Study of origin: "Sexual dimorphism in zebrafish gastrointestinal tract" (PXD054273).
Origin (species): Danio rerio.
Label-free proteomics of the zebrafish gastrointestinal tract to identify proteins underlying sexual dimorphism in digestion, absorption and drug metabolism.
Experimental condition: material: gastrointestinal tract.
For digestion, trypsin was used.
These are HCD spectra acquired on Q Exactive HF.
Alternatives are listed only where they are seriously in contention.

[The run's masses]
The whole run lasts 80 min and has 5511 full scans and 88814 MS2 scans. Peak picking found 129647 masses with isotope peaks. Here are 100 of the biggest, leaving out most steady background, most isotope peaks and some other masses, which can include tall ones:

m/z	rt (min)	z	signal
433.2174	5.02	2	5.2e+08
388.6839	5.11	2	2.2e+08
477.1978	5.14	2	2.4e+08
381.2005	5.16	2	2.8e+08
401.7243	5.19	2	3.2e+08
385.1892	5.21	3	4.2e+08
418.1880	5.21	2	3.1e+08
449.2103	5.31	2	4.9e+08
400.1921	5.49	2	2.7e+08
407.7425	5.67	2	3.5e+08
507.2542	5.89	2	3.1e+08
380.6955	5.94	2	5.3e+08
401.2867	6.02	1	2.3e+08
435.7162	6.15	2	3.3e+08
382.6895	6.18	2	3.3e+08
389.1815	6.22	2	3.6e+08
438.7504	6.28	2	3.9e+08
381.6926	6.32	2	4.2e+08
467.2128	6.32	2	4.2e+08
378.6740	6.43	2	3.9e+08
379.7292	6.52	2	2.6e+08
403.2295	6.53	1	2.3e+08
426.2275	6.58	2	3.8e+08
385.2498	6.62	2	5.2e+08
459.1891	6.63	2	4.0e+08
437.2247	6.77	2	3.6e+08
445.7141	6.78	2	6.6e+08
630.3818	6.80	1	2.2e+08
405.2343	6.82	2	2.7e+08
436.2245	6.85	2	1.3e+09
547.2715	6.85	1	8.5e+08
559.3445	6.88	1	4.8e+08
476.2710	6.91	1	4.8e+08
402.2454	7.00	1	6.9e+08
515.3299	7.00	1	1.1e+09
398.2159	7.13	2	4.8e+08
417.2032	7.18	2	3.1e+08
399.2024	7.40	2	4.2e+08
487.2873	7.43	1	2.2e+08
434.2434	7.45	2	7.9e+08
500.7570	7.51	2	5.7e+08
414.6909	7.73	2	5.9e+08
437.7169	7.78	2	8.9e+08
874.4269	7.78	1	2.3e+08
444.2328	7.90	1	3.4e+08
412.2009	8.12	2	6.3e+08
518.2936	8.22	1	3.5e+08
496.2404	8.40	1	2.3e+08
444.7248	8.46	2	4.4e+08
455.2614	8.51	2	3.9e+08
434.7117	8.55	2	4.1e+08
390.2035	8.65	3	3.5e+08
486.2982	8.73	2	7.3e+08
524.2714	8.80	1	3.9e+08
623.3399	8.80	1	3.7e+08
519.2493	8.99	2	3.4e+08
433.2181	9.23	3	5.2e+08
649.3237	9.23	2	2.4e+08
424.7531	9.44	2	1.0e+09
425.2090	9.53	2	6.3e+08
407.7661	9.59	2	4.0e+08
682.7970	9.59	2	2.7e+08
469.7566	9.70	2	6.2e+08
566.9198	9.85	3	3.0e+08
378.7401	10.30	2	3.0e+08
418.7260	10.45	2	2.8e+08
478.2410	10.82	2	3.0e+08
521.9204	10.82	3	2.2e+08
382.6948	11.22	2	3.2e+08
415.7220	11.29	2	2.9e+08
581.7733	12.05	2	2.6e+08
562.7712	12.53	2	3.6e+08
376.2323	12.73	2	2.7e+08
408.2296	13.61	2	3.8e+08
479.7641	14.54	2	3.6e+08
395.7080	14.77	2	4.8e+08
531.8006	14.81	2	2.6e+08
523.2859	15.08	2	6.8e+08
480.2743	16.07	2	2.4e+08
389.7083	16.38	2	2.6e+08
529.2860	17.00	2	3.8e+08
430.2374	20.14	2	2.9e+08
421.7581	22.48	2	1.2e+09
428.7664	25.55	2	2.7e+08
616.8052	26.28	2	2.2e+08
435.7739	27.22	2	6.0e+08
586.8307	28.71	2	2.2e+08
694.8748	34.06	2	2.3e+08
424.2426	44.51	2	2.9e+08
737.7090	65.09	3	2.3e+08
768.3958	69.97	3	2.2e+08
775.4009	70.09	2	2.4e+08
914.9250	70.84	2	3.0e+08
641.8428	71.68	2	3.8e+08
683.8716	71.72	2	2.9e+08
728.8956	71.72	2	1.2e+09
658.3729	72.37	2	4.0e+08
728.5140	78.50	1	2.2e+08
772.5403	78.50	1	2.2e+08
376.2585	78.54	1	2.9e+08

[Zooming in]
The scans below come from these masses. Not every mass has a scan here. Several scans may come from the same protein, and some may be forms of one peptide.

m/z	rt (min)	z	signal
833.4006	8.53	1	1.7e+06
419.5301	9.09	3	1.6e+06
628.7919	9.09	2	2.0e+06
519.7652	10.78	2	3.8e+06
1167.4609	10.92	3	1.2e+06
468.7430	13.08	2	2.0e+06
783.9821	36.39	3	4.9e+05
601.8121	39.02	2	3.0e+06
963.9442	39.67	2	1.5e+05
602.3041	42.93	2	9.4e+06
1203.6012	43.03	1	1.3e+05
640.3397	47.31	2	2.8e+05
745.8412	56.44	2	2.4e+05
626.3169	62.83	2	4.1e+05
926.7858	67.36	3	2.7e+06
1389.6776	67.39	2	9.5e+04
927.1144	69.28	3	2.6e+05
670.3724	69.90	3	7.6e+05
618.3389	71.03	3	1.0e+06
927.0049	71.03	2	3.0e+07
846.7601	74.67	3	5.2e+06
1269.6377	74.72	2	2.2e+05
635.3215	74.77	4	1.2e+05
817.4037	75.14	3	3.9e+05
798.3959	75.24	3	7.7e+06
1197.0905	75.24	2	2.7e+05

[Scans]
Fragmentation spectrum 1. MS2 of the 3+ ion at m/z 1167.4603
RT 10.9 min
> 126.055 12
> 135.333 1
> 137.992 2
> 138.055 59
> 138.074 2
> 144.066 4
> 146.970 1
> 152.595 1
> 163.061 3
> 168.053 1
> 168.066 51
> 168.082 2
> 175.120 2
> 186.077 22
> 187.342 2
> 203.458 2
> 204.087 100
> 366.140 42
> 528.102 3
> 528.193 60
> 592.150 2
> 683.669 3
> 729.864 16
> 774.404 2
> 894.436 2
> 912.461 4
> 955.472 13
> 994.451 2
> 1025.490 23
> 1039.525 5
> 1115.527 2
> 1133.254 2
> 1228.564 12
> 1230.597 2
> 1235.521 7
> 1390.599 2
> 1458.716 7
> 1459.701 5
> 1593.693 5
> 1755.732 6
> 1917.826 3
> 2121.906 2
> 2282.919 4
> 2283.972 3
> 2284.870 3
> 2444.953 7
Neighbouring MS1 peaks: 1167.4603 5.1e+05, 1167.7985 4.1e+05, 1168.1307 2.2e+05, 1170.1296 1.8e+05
Best candidate: none found

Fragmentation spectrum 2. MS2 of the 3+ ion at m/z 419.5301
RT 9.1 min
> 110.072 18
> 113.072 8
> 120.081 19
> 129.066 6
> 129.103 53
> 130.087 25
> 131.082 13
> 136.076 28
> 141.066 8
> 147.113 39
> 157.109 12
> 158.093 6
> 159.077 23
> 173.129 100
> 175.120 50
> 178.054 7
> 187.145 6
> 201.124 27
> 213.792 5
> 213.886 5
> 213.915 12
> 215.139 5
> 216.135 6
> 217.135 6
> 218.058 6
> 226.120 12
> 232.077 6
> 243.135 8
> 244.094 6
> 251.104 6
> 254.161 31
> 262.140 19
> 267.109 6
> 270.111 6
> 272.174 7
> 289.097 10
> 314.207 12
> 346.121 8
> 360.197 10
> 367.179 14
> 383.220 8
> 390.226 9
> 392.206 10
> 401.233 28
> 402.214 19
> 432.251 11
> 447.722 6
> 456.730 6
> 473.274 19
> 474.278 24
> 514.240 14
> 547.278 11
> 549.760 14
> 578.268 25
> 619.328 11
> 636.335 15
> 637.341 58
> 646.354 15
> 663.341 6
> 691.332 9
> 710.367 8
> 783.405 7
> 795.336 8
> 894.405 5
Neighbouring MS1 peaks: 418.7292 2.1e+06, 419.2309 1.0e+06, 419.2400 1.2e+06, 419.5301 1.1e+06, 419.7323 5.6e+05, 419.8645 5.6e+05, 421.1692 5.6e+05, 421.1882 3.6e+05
Best candidate: TGADEHVDAVDK [almost certain]
From: Alanyl-tRNA editing protein Aarsd1 (aarsd1, Q6DEJ5)
Assignments:
ion	m/z
immonium H	110.072
y1-H2O	129.103
y1-NH3	130.087
a2	131.082
b2-H2O	141.066
y1	147.113
b2	159.077
GAD internal	244.094
y2	262.140
y7^2	392.206
y4	432.251
y8-H2O^2	447.722
y8^2	456.730
y9^2	514.240
y5	547.278
y10^2	549.760
y11^2	578.268
y6	646.354
y7	783.405

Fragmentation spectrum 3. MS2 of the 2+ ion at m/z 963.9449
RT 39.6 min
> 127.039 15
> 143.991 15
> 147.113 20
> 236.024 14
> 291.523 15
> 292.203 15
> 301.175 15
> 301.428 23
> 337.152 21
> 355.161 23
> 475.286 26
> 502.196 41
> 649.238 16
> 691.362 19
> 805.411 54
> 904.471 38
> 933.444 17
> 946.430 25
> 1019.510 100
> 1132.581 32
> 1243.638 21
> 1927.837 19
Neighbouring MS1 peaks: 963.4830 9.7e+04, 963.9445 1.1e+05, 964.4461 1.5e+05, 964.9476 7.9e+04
Best candidate: EGSVM[Oxidation]M[Oxidation]QIDVNTDTGGLK [highly likely]
From: Methanethiol oxidase (selenbp1, Q6PHD9)
Assignments:
ion	m/z
y1	147.113
b4-H2O	355.161
y5	475.286
b5-H2O	502.196
b6-H2O	649.238
y7	691.362
y8	805.411
y9	904.471
y10	1019.510
y11	1132.581
y12-NH3	1243.638

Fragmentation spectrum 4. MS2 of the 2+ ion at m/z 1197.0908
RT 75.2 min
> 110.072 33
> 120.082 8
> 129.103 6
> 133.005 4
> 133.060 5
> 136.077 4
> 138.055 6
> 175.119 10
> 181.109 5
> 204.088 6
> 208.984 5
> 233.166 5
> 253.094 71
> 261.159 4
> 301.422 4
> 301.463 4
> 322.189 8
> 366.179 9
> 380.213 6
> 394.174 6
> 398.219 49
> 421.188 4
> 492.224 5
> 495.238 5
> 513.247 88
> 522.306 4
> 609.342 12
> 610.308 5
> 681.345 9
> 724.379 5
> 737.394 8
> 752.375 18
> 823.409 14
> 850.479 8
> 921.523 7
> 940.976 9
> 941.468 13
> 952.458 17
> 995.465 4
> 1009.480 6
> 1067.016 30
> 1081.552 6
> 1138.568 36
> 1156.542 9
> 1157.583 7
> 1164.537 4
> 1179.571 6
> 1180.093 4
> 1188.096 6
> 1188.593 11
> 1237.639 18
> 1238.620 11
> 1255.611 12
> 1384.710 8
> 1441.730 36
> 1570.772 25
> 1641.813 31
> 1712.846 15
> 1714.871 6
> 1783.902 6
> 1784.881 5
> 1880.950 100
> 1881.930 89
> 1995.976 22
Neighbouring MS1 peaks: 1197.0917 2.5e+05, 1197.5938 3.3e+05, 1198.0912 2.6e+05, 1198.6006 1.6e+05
Best candidate: FLHDPAAAEGFVGC[Carbamidomethyl]ALQSTVFR [almost certain]
From: Methanethiol oxidase (selenbp1, Q6PHD9)
Assignments:
ion	m/z
immonium H	110.072
immonium F	120.082
y1	175.119
a2	233.166
HD internal	253.094
b2	261.159
y2	322.189
LHD internal	366.179
b3-H2O	380.213
b3	398.219
HDPA internal	421.188
b4-H2O	495.238
b4	513.247
y4	522.306
y5	609.342
b5	610.308
b6	681.345
a7	724.379
y6	737.394
b7	752.375
b8	823.409
y7	850.479
y8	921.523
y18^2	940.976
b9	952.458
b10	1009.480
y20^2	1067.016
y9	1081.552
y10	1138.568
b11	1156.542
p-H2O^2	1188.096
p-NH3^2	1188.593
y11	1237.639
b12	1255.611
y12	1384.710
y13	1441.730
y14	1570.772
y15	1641.813
y16	1712.846
y17	1783.902
y18	1880.950
y19	1995.976

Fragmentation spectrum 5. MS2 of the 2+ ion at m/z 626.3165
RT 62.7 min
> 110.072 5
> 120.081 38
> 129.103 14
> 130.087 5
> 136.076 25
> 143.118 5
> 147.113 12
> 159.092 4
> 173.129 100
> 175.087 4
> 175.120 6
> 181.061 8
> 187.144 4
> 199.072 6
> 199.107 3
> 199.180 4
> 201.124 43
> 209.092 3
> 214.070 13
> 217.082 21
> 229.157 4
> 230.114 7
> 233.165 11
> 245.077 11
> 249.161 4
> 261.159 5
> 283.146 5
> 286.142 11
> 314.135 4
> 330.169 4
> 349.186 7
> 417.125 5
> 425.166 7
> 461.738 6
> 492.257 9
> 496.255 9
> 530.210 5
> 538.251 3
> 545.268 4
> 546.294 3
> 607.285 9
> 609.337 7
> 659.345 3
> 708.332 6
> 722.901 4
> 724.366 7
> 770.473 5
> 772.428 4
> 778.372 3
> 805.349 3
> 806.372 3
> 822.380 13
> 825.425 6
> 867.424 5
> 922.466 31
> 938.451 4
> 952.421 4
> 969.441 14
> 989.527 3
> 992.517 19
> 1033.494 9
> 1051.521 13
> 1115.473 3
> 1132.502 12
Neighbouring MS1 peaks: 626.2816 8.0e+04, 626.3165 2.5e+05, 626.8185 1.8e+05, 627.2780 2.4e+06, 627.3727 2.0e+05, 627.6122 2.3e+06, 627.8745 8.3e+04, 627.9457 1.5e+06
Best candidate: TVEPTDLFW[Oxidation]K [highly likely]
From: Methanethiol oxidase (selenbp1, Q6PHD9)
Assignments:
ion	m/z
immonium F	120.081
y1-H2O	129.103
y1-NH3	130.087
y1	147.113
immonium W	159.092
a2	173.129
TD-H2O internal	199.072
PT internal	199.107
b2	201.124
TD internal	217.082
LF-CO internal	233.165
LF internal	261.159
PTD internal	314.135
b3	330.169
y2	349.186
y7^2	461.738
y3	496.255
y4	609.337
y5	724.366
y6	825.425
y7	922.466
y8-H2O	1033.494
y8	1051.521

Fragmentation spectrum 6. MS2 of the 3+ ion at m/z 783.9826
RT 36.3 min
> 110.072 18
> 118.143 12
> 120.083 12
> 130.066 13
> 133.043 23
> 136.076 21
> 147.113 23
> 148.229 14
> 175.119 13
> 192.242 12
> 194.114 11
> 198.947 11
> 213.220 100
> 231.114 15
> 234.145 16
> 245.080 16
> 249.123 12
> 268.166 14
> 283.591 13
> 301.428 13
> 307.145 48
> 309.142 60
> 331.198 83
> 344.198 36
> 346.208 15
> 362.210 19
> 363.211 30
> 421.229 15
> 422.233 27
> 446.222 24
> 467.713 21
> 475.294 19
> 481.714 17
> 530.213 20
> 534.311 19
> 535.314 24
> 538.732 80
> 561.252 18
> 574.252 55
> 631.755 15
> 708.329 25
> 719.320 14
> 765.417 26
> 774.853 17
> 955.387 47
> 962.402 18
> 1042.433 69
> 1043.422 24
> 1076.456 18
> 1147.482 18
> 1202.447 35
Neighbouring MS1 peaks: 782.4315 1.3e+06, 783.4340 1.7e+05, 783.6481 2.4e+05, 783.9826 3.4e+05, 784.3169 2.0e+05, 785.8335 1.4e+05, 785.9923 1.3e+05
Best candidate: DELHHSGWNAC[Carbamidomethyl]SSC[Carbamidomethyl]FDDPSK as its M+1 isotope [almost certain]
From: Methanethiol oxidase (selenbp1, Q6PHD9)
Assignments:
ion	m/z
immonium H	110.072
immonium F	120.083
immonium C(cam)	133.043
y1	147.113
y2	234.145
b2	245.080
y3	331.198
y4	446.222
b8^2	481.714
b9-NH3^2	530.213
b9^2	538.732
y5	561.252
b10^2	574.252
y6	708.329
b6	719.320
y8	955.387
b8	962.402
y9	1042.433
b9	1076.456
b10	1147.482
y10	1202.447

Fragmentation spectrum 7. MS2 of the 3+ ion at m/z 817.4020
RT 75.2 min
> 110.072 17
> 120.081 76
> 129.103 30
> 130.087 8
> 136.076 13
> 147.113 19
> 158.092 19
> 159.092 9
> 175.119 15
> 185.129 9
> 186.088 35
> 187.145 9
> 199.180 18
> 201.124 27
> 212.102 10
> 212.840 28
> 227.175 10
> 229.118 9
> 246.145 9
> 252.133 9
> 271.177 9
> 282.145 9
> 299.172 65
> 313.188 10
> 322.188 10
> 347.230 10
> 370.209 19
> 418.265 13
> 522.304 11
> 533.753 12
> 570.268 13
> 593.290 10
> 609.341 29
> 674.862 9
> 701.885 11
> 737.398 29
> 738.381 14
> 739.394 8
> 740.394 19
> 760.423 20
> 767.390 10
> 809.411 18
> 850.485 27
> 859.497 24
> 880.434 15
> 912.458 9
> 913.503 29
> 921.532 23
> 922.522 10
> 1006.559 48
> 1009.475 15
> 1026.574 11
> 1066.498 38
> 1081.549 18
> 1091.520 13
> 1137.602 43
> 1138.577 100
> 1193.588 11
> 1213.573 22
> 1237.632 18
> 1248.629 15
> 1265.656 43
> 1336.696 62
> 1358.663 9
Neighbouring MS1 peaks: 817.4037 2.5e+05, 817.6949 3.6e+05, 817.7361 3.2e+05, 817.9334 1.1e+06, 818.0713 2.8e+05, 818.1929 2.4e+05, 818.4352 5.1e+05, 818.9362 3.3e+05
Best candidate: FLH[Carbamidomethyl]DPAAAEGFVGC[Carbamidomethyl]ALQSTVFR [about even]; else FLHD[Carbamidomethyl]PAAAEGFVGC[Carbamidomethyl]ALQSTVFR [less likely]
From: Methanethiol oxidase (selenbp1, Q6PHD9), if the peptide is right
Assignments, assuming the first:
ion	m/z
immonium H	110.072
immonium F	120.081
y1-NH3	158.092
y1	175.119
ALQ internal	313.188
y2	322.188
y4	522.304
b10^2	533.753
b4	570.268
y5	609.341
y6	737.398
y7	850.485
b8	880.434
b9	1009.475
b10	1066.498
y9	1081.549
y10	1138.577
b11	1213.573
y11	1237.632

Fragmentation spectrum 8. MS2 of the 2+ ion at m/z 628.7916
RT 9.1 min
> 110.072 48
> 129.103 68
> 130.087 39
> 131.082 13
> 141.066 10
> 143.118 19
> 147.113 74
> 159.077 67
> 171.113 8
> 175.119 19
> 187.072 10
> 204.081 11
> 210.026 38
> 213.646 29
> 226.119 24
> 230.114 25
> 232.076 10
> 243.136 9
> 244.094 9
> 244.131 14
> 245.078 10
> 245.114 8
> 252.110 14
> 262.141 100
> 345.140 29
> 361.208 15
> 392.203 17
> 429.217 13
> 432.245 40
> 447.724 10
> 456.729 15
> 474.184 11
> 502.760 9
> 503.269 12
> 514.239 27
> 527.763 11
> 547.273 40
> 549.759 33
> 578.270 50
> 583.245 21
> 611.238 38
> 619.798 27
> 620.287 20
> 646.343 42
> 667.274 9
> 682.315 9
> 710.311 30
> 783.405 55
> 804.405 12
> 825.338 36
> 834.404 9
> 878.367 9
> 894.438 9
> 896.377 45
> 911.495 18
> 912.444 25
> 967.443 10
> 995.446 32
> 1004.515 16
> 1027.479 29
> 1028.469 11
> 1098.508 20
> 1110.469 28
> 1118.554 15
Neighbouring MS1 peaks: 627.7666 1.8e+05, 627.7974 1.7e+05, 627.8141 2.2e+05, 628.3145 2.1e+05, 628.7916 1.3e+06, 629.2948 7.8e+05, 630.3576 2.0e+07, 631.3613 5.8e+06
The same neutral mass as scan 2, in a different charge state and at about the same time. Shared peaks include that scan's y5, y6, y7, y7^2, y8^2, y9^2, y10^2 and y11^2.
Best candidate: TGADEHVDAVDK [almost certain]
From: Alanyl-tRNA editing protein Aarsd1 (aarsd1, Q6DEJ5)
Assignments:
ion	m/z
immonium H	110.072
y1-H2O	129.103
y1-NH3	130.087
a2	131.082
b2-H2O	141.066
AV-CO internal	143.118
y1	147.113
b2	159.077
AV internal	171.113
AD internal	187.072
b3	230.114
GAD internal	244.094
y2-H2O	244.131
DE internal	245.078
y2-NH3	245.114
y2	262.141
b4	345.140
y3	361.208
y7^2	392.203
y4	432.245
y8-H2O^2	447.724
y8^2	456.729
b5	474.184
y9^2	514.239
y5	547.273
y10^2	549.759
y11^2	578.270
a6	583.245
b6	611.238
y6	646.343
a7	682.315
b7	710.311
y7	783.405
b8	825.338
b9-H2O	878.367
y8-H2O	894.438
b9	896.377
y8	912.444
b10	995.446
y9	1027.479
y10	1098.508
b11	1110.469

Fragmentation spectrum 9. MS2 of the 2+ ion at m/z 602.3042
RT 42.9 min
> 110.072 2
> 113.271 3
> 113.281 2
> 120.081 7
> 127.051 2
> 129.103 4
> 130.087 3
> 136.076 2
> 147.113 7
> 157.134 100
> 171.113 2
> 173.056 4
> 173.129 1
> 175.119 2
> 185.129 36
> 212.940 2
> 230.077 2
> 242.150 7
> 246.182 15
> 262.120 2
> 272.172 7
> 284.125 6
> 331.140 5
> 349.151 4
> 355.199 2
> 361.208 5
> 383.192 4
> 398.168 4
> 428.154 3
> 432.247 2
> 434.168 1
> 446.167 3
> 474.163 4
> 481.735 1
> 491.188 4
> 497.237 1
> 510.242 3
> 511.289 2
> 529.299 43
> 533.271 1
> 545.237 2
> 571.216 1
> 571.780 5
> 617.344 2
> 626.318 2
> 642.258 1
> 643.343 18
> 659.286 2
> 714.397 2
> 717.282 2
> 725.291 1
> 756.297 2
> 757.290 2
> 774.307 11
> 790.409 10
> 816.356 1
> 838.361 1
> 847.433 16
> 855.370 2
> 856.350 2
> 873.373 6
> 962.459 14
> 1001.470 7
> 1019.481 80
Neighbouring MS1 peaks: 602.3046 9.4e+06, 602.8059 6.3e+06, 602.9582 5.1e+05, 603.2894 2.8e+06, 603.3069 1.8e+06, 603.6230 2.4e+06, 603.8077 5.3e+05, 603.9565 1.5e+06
Best candidate: ALGN[Deamidated]GFNPADVK [almost certain]
From: Methanethiol oxidase (selenbp1, Q6PHD9)
Assignments:
ion	m/z
immonium F	120.081
y1-H2O	129.103
y1-NH3	130.087
y1	147.113
a2	157.134
LG internal	171.113
GN[Deamidated] internal	173.056
b2	185.129
GN[Deamidated]G internal	230.077
b3	242.150
y2	246.182
FN internal	262.120
PAD internal	284.125
y3	361.208
PADV internal	383.192
NPAD internal	398.168
y4	432.247
N[Deamidated]GFN internal	434.168
y9^2	481.735
y10^2	510.242
y5-H2O	511.289
y5	529.299
y6-NH3	626.318
y6	643.343
y7	790.409
y8	847.433
y9	962.459
y10-H2O	1001.470
y10	1019.481

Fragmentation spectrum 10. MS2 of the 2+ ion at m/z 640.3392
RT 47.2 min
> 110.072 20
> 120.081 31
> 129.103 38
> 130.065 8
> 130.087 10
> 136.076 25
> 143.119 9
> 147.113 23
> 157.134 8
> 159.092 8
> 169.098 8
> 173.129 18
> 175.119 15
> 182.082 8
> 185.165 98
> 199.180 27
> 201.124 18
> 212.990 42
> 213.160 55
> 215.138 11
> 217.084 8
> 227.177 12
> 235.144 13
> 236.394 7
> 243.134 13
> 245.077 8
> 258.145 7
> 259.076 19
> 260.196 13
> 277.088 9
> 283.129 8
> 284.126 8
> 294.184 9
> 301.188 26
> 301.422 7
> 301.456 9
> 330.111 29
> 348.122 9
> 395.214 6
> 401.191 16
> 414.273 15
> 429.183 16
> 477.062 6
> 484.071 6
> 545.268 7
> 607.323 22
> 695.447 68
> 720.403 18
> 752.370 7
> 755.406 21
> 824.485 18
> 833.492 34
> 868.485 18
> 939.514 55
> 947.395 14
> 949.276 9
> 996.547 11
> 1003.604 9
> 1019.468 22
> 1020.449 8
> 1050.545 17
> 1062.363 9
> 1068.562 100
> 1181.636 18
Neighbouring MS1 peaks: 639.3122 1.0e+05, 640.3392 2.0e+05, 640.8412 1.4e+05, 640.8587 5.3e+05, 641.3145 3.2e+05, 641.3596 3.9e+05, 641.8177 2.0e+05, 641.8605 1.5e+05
Best candidate: EM[Oxidation]AVLIAQNFK [almost certain]
From: Alanyl-tRNA editing protein Aarsd1 (aarsd1, Q6DEJ5)
Assignments:
ion	m/z
immonium F	120.081
y1-H2O	129.103
y1-NH3	130.087
y1	147.113
b2-H2O	259.076
b2	277.088
b3-CH4SO	284.126
y2	294.184
b3-H2O	330.111
b3	348.122
b4-H2O	429.183
y5	607.323
y6	720.403
y7	833.492
y9	1003.604
Another precursor seems to contribute: VLEDEPALLGPK (2+, m/z 640.86): b2 213.160, y3 301.188, y4 414.273, y7 695.447, y9 939.514, y10 1068.562

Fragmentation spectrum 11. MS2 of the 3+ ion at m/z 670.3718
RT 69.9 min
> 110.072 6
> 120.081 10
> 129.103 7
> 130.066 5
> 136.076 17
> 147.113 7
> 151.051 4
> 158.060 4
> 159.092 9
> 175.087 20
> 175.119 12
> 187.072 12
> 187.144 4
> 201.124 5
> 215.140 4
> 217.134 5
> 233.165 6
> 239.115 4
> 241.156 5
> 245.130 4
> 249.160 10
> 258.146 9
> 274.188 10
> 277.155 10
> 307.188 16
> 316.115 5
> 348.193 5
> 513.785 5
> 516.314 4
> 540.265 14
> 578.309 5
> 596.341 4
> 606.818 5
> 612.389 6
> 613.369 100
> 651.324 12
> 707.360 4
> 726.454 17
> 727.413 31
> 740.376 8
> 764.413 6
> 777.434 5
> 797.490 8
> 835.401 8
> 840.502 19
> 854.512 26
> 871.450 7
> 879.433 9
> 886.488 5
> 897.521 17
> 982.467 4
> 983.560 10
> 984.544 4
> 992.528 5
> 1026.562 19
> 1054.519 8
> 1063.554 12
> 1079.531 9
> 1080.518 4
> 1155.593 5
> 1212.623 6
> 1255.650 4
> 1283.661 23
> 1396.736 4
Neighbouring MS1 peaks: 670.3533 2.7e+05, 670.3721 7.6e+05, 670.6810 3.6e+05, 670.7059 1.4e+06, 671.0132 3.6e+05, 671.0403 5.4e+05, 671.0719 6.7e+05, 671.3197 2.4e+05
Best candidate: RIQTLDLGEEGAIPLEVR [almost certain]
From: Methanethiol oxidase (selenbp1, Q6PHD9)
Assignments:
ion	m/z
y1	175.119
GE internal	187.072
TL-CO internal	187.144
TL internal	215.140
y2	274.188
y5^2	307.188
GEE internal	316.115
b9^2	513.785
y4	516.314
b10^2	578.309
y5-NH3	596.341
b11^2	606.818
b5	612.389
y5	613.369
y6	726.454
b6	727.413
y7	797.490
b7	840.502
y8	854.512
b8	897.521
y9	983.560
b9	1026.562
b10	1155.593
b11	1212.623
b12	1283.661
b13	1396.736

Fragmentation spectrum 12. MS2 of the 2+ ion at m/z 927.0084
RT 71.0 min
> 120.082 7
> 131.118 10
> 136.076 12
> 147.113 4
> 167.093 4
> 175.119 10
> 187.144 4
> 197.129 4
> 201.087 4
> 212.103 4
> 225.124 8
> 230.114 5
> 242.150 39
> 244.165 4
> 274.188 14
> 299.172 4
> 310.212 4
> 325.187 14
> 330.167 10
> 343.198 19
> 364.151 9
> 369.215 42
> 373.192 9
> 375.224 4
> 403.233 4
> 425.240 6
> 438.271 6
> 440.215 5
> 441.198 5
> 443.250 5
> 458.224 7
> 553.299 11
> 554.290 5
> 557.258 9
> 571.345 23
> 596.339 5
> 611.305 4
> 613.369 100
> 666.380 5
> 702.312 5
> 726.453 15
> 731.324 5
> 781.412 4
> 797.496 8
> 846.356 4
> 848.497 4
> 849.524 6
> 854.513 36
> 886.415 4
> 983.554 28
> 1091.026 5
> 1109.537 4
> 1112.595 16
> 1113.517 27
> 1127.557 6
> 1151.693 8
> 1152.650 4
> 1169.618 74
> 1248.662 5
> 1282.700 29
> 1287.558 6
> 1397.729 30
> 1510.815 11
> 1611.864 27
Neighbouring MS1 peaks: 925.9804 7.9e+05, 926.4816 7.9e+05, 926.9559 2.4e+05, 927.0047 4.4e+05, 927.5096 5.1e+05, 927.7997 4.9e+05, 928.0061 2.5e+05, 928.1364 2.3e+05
Relative to scan 11, the neutral mass is about 156.09 Da lighter. The peaks in common include that scan's y1, y2, y5, y6, y7, y8 and y9. Moved by the same mass: that scan's b12 to 1127.557 (b11 here).
Best candidate: IQTLDLGEEGAIPLEVR [almost certain]
From: Methanethiol oxidase (selenbp1, Q6PHD9)
Assignments:
ion	m/z
y1	175.119
QT-H2O internal	212.103
b2-NH3	225.124
QT internal	230.114
b2	242.150
y2	274.188
b3-H2O	325.187
TLD internal	330.167
b3	343.198
y3	403.233
b4-H2O	438.271
TLDL internal	443.250
QTLD internal	458.224
b5-H2O	553.299
y5-NH3	596.339
y5	613.369
b6-H2O	666.380
y6	726.453
y7	797.496
y8	854.513
y9	983.554
y10	1112.595
b11	1127.557
y11	1169.618
y12	1282.700
y13	1397.729
y14	1510.815
y15	1611.864

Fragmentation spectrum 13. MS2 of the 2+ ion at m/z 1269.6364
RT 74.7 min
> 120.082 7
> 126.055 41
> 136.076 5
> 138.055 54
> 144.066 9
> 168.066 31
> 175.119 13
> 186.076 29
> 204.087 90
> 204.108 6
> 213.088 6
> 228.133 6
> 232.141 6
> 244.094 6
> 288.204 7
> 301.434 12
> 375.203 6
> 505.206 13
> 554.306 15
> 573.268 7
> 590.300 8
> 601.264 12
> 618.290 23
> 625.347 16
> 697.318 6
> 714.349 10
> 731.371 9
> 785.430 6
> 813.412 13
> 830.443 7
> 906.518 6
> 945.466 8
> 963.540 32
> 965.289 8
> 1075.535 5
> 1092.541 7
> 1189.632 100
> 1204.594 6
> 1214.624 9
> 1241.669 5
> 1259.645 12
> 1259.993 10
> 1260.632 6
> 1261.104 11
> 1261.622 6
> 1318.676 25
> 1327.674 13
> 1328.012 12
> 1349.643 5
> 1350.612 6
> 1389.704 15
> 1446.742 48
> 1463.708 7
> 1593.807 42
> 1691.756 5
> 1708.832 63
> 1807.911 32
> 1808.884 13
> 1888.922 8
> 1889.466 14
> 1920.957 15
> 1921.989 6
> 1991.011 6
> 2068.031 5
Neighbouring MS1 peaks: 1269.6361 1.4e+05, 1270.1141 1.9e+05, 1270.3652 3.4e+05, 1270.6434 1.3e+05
Best candidate: LNENFLVDFGAEPEGPALAHELR [almost certain]
From: Methanethiol oxidase (selenbp1, Q6PHD9)
Assignments:
ion	m/z
immonium F	120.082
y1	175.119
b2	228.133
NE internal	244.094
y2	288.204
NFL internal	375.203
NENF internal	505.206
y4	554.306
b5-NH3	601.264
b5	618.290
y5	625.347
b6-NH3	714.349
b6	731.371
b7-NH3	813.412
b7	830.443
y8	906.518
b8	945.466
y9	963.540
b9	1092.541
y11	1189.632
y22-NH3^2	1204.594
p-H2O^2	1260.632
y12	1318.676
b12	1349.643
y13	1389.704
y14	1446.742
y15	1593.807
y16	1708.832
y17	1807.911
y19	2068.031

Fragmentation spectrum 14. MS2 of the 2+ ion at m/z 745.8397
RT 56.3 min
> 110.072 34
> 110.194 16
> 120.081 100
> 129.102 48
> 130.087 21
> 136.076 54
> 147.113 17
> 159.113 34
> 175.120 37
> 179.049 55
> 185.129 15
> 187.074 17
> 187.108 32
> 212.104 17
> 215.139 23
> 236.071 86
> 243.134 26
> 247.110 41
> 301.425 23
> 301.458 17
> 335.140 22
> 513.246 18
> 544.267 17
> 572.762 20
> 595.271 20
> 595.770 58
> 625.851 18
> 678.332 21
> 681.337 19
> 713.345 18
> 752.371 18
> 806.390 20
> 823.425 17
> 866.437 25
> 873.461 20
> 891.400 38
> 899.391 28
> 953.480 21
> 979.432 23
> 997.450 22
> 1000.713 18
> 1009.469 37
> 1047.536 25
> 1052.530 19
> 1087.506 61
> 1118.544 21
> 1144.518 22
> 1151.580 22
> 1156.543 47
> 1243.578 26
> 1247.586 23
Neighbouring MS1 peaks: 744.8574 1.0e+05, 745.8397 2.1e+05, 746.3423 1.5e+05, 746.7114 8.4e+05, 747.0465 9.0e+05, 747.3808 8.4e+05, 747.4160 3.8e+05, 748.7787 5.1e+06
Against scan 4, the neutral mass is about 902.50 Da lighter. Recurring here: scan 4's b4, b6, b7, b10 and b11. Shifted by that mass: that scan's y9 to 179.049 (y1 here), y10 to 236.071 (y2 here), y11 to 335.140 (y3 here).
Best candidate: FLHDPAAAEGFVGC[Carbamidomethyl] [almost certain]
From: Methanethiol oxidase (selenbp1, Q6PHD9)
Assignments:
ion	m/z
immonium H	110.072
immonium F	120.081
y1	179.049
y2	236.071
y3	335.140
b4	513.246
b6	681.337
b7	752.371
b10	1009.469
b11	1156.543

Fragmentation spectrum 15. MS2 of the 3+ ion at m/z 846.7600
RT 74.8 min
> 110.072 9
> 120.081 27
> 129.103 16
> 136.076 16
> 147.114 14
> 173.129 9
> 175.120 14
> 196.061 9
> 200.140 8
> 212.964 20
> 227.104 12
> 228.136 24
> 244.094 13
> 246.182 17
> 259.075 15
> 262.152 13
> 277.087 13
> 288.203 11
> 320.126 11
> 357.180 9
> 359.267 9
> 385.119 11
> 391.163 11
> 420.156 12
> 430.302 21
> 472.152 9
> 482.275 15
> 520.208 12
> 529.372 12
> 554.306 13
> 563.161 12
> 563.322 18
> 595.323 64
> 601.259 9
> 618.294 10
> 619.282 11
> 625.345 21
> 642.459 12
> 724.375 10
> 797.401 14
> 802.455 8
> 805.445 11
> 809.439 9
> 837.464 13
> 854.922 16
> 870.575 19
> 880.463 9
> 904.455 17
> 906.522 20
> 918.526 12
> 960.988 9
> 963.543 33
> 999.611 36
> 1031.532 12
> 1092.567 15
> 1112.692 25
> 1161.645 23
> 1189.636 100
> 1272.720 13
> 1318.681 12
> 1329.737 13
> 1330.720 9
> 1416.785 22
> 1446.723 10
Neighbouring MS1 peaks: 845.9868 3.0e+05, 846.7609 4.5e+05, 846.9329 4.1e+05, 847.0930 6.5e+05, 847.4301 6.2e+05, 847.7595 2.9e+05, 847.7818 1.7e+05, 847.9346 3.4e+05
Same neutral mass as scan 13, in a different charge state and at about the same time. Shared peaks include scan 13's y2, y4, y5, y8, y9, y11, y12 and y14.
Best candidate: LNENFLVDFGAEPEGPALAHELR [almost certain]
From: Methanethiol oxidase (selenbp1, Q6PHD9)
Assignments:
ion	m/z
immonium H	110.072
immonium F	120.081
y1	175.120
a2	200.140
EP internal	227.104
b2	228.136
NE internal	244.094
y2	288.203
DFG internal	320.126
b3	357.180
ENF internal	391.163
y9^2	482.275
y4	554.306
y11^2	595.323
b5-NH3	601.259
b5	618.294
y5	625.345
y15^2	797.401
y16^2	854.922
y17^2	904.455
y8	906.522
y18^2	960.988
y9	963.543
y11	1189.636
y12	1318.681
y14	1446.723

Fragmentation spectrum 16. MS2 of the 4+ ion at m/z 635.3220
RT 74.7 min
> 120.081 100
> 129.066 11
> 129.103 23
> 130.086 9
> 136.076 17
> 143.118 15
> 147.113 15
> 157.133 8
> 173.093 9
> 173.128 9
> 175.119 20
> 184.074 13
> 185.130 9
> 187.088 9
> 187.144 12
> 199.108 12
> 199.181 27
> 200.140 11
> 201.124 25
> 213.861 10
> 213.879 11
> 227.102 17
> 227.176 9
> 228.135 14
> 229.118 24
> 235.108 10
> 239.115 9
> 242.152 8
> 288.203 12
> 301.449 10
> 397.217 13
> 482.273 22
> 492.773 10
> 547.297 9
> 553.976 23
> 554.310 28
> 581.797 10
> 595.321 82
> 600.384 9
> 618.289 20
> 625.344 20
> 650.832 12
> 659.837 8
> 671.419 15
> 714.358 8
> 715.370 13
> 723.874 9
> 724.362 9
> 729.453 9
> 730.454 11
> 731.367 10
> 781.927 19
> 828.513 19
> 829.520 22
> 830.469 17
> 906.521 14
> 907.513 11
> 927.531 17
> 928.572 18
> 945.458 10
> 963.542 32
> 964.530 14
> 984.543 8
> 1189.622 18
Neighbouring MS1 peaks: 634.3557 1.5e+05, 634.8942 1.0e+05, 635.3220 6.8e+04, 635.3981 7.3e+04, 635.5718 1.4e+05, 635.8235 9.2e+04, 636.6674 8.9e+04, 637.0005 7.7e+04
The same neutral mass as scan 13, in a different charge state and at about the same time. Shared peaks include that scan's b8, y1, y2, y4, y5, y8, y9 and y11.
Best candidate: LNENFLVDFGAEPEGPALAHELR [almost certain]
From: Methanethiol oxidase (selenbp1, Q6PHD9)
Assignments:
ion	m/z
immonium F	120.081
GA internal	129.066
AL-CO internal	157.133
y1	175.119
AL internal	185.130
EP-CO internal	199.108
a2	200.140
EP internal	227.102
b2	228.135
y2	288.203
y11^3	397.217
y9^2	482.273
y4	554.310
y11^2	595.321
b5	618.289
y5	625.344
y12-H2O^2	650.832
y12^2	659.837
b6-NH3	714.358
y14-NH3^2	715.370
y14^2	723.874
b6	731.367
y8	906.521
b8	945.458
y9	963.542
y11	1189.622

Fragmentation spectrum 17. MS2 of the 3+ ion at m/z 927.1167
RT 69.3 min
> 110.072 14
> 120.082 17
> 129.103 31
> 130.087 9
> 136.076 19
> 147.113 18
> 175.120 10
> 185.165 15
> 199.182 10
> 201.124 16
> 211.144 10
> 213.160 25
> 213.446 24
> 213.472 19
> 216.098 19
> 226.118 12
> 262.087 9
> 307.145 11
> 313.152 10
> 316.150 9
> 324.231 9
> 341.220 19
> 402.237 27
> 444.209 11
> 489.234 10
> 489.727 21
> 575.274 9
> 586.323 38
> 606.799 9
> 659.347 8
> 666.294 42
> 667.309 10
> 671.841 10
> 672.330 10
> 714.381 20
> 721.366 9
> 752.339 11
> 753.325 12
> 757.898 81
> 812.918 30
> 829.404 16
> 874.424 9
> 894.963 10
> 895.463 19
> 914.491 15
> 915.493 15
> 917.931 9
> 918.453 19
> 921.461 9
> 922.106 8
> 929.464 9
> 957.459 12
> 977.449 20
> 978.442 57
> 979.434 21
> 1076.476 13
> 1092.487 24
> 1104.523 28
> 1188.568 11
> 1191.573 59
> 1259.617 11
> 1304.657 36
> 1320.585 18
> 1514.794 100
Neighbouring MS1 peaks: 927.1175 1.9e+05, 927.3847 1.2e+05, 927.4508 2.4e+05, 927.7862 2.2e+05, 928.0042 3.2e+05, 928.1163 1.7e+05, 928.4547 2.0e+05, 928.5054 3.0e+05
Best candidate: NTDIQKPDYLATVDINPQSPN[Deamidated]FC[Carbamidomethyl]K [highly likely]
From: Methanethiol oxidase (selenbp1, Q6PHD9)
Assignments:
ion	m/z
immonium F	120.082
y1-H2O	129.103
y1-NH3	130.087
immonium Y	136.076
y1	147.113
b2	216.098
y2	307.145
PQS internal	313.152
TVD internal	316.150
b4	444.209
PDYL internal	489.234
y8^2	489.727
y5	666.294
b12-H2O^2	671.841
b12-NH3^2	672.330
b13-H2O^2	721.366
y13-NH3^2	752.339
y6	753.325
y8	978.442
y9	1092.487
y19^2	1104.523
b10	1188.568
b11	1259.617
y11	1320.585

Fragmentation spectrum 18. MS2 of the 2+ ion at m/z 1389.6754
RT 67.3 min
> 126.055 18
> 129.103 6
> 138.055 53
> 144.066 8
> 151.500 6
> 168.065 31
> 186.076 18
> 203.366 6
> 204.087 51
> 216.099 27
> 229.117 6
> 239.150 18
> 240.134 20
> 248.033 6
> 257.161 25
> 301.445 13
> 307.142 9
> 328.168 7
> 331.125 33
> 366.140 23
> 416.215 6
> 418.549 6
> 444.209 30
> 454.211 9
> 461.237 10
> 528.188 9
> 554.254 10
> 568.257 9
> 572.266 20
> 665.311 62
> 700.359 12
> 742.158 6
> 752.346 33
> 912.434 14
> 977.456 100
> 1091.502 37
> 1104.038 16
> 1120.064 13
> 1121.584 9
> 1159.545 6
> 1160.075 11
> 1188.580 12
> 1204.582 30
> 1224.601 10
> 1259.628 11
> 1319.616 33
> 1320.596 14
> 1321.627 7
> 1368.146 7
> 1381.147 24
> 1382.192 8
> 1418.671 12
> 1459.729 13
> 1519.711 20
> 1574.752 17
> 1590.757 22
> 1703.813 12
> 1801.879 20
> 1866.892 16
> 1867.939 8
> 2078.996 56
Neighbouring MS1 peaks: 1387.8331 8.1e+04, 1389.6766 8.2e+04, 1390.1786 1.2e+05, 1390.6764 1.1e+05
Compared with scan 17, the neutral mass is about 0.99 Da lighter. The peaks in common include that scan's b2, b4, b10, b11 and y2. Shifted by that mass: that scan's y5 to 665.311, y6 to 752.346, y8 to 977.456, y9 to 1091.502, y11 to 1319.616.
Best candidate: NTDIQKPDYLATVDINPQSPNFC[Carbamidomethyl]K [almost certain]
From: Methanethiol oxidase (selenbp1, Q6PHD9)
Assignments:
ion	m/z
y1-H2O	129.103
b2	216.099
DI internal	229.117
QK internal	257.161
y2	307.142
b3	331.125
a4	416.215
b4	444.209
y3	454.211
b5-H2O	554.254
y4	568.257
b5	572.266
y5	665.311
b6	700.359
y6	752.346
b8	912.434
y8	977.456
y9	1091.502
y19^2	1104.038
y20-NH3^2	1159.545
b10	1188.580
y10	1204.582
y21^2	1224.601
b11	1259.628
y11	1319.616
p-NH3^2	1381.147
y12	1418.671
b13	1459.729
y13	1519.711
b14	1574.752
y14	1590.757
y15	1703.813
b16	1801.879
y16	1866.892
y18	2078.996

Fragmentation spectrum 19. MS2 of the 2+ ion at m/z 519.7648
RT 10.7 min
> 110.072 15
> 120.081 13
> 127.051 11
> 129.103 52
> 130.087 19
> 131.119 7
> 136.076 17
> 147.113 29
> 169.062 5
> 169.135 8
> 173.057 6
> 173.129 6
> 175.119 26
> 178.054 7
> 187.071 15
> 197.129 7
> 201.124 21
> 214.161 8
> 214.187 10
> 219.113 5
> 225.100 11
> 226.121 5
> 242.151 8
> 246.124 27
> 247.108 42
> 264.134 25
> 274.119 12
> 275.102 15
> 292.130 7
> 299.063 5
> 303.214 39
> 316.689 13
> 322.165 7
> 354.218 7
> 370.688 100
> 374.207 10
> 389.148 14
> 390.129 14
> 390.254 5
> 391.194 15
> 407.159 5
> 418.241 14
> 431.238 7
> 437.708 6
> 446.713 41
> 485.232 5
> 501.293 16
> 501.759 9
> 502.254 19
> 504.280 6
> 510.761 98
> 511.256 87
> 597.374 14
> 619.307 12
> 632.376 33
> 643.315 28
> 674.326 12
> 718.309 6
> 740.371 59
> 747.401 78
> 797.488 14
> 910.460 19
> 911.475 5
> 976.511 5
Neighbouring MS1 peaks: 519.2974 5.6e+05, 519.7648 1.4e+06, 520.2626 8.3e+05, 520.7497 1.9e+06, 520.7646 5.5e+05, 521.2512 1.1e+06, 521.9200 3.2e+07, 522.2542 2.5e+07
Best candidate: QYDITDRK [almost certain]
From: Methanethiol oxidase (selenbp1, Q6PHD9)
Assignments:
ion	m/z
y1-H2O	129.103
y1-NH3	130.087
immonium Y	136.076
y1	147.113
a2	264.134
b2-H2O	274.119
b2-NH3	275.102
b2	292.130
y2	303.214
y5^2	316.689
y6^2	374.207
b3-H2O	389.148
b3-NH3	390.129
b3	407.159
y3	418.241
b7-H2O^2	437.708
b7^2	446.713
y4-NH3	502.254
p-H2O^2	510.761
p-NH3^2	511.256
y5	632.376
b6-H2O	718.309
y6	747.401
y7	910.460

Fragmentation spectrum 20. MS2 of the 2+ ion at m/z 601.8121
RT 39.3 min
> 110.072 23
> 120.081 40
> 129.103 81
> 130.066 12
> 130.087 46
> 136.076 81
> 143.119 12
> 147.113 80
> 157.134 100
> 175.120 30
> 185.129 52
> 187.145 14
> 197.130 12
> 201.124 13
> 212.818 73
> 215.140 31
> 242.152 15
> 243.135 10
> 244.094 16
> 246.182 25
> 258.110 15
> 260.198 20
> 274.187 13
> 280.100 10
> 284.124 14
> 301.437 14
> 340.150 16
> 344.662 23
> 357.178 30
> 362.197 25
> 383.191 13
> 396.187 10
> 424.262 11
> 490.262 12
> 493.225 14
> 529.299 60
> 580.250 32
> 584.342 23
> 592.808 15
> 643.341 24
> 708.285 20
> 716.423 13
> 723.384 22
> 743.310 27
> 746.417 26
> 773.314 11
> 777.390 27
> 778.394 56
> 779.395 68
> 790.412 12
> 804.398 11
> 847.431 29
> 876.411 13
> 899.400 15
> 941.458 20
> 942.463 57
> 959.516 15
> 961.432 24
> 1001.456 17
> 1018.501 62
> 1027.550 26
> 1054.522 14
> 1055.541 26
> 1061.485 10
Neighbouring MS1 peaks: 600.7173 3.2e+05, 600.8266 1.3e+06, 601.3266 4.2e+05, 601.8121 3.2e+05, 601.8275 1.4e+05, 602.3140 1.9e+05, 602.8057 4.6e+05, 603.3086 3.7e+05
Relative to scan 9, this peptide measures about 0.98 Da lighter. Shared peaks include that scan's b2, b3, y1, y2, y5, y6, y7 and y8. Shifted by that mass: scan 9's y10 to 1018.501.
Best candidate: ALGNGFNPADVK [almost certain]
From: Methanethiol oxidase (selenbp1, Q6PHD9)
Assignments:
ion	m/z
immonium F	120.081
y1-H2O	129.103
y1-NH3	130.087
y1	147.113
a2	157.134
b2	185.129
b3	242.152
y2	246.182
PAD internal	284.124
PADV internal	383.191
b5-NH3	396.187
y5	529.299
p-H2O^2	592.808
y6	643.341
y7	790.412
y8	847.431
y10	1018.501

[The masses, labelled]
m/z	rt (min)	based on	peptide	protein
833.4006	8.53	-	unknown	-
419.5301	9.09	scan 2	TGADEHVDAVDK	aarsd1
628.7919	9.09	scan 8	TGADEHVDAVDK	aarsd1
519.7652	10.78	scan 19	QYDITDRK	selenbp1
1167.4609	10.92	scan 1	unknown	-
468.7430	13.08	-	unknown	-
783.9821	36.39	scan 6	DELHHSGWNAC[Carbamidomethyl]SSC[Carbamidomethyl]FDDPSK as its M+1 isotope	selenbp1
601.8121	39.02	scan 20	ALGNGFNPADVK	selenbp1
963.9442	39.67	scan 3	EGSVM[Oxidation]M[Oxidation]QIDVNTDTGGLK	selenbp1
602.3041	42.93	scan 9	ALGN[Deamidated]GFNPADVK	selenbp1
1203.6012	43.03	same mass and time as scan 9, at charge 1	ALGN[Deamidated]GFNPADVK	selenbp1
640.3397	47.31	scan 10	EM[Oxidation]AVLIAQNFK	aarsd1
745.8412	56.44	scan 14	FLHDPAAAEGFVGC[Carbamidomethyl]	selenbp1
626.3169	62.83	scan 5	TVEPTDLFW[Oxidation]K	selenbp1
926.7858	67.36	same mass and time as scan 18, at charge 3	NTDIQKPDYLATVDINPQSPNFC[Carbamidomethyl]K	selenbp1
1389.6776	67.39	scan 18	NTDIQKPDYLATVDINPQSPNFC[Carbamidomethyl]K	selenbp1
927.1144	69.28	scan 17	NTDIQKPDYLATVDINPQSPN[Deamidated]FC[Carbamidomethyl]K	selenbp1
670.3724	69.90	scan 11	RIQTLDLGEEGAIPLEVR	selenbp1
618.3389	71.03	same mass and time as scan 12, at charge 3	IQTLDLGEEGAIPLEVR	selenbp1
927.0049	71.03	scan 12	IQTLDLGEEGAIPLEVR	selenbp1
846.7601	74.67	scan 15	LNENFLVDFGAEPEGPALAHELR	selenbp1
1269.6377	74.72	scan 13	LNENFLVDFGAEPEGPALAHELR	selenbp1
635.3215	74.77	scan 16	LNENFLVDFGAEPEGPALAHELR	selenbp1
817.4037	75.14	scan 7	FLH[Carbamidomethyl]DPAAAEGFVGC[Carbamidomethyl]ALQSTVFR (only a guess)	selenbp1, if the peptide is right
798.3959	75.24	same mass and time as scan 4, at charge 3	FLHDPAAAEGFVGC[Carbamidomethyl]ALQSTVFR	selenbp1
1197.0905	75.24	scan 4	FLHDPAAAEGFVGC[Carbamidomethyl]ALQSTVFR	selenbp1

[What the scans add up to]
- Scans 2, 8 and 10: 2 peptides of Alanyl-tRNA editing protein Aarsd1 (aarsd1, Q6DEJ5). These scans cover residues 265-276 and 294-304 of its 412 residues.
- Scans 3, 4, 5, 6, 9, 11, 12, 13, 14, 15, 16, 17, 18, 19 and 20: 11 peptides of Methanethiol oxidase (selenbp1, Q6PHD9). These scans cover residues 35-58, 70-89, 121-130, 209-220, 238-277, 335-342 and 405-445 of its 457 residues. Scan 7 may belong here too.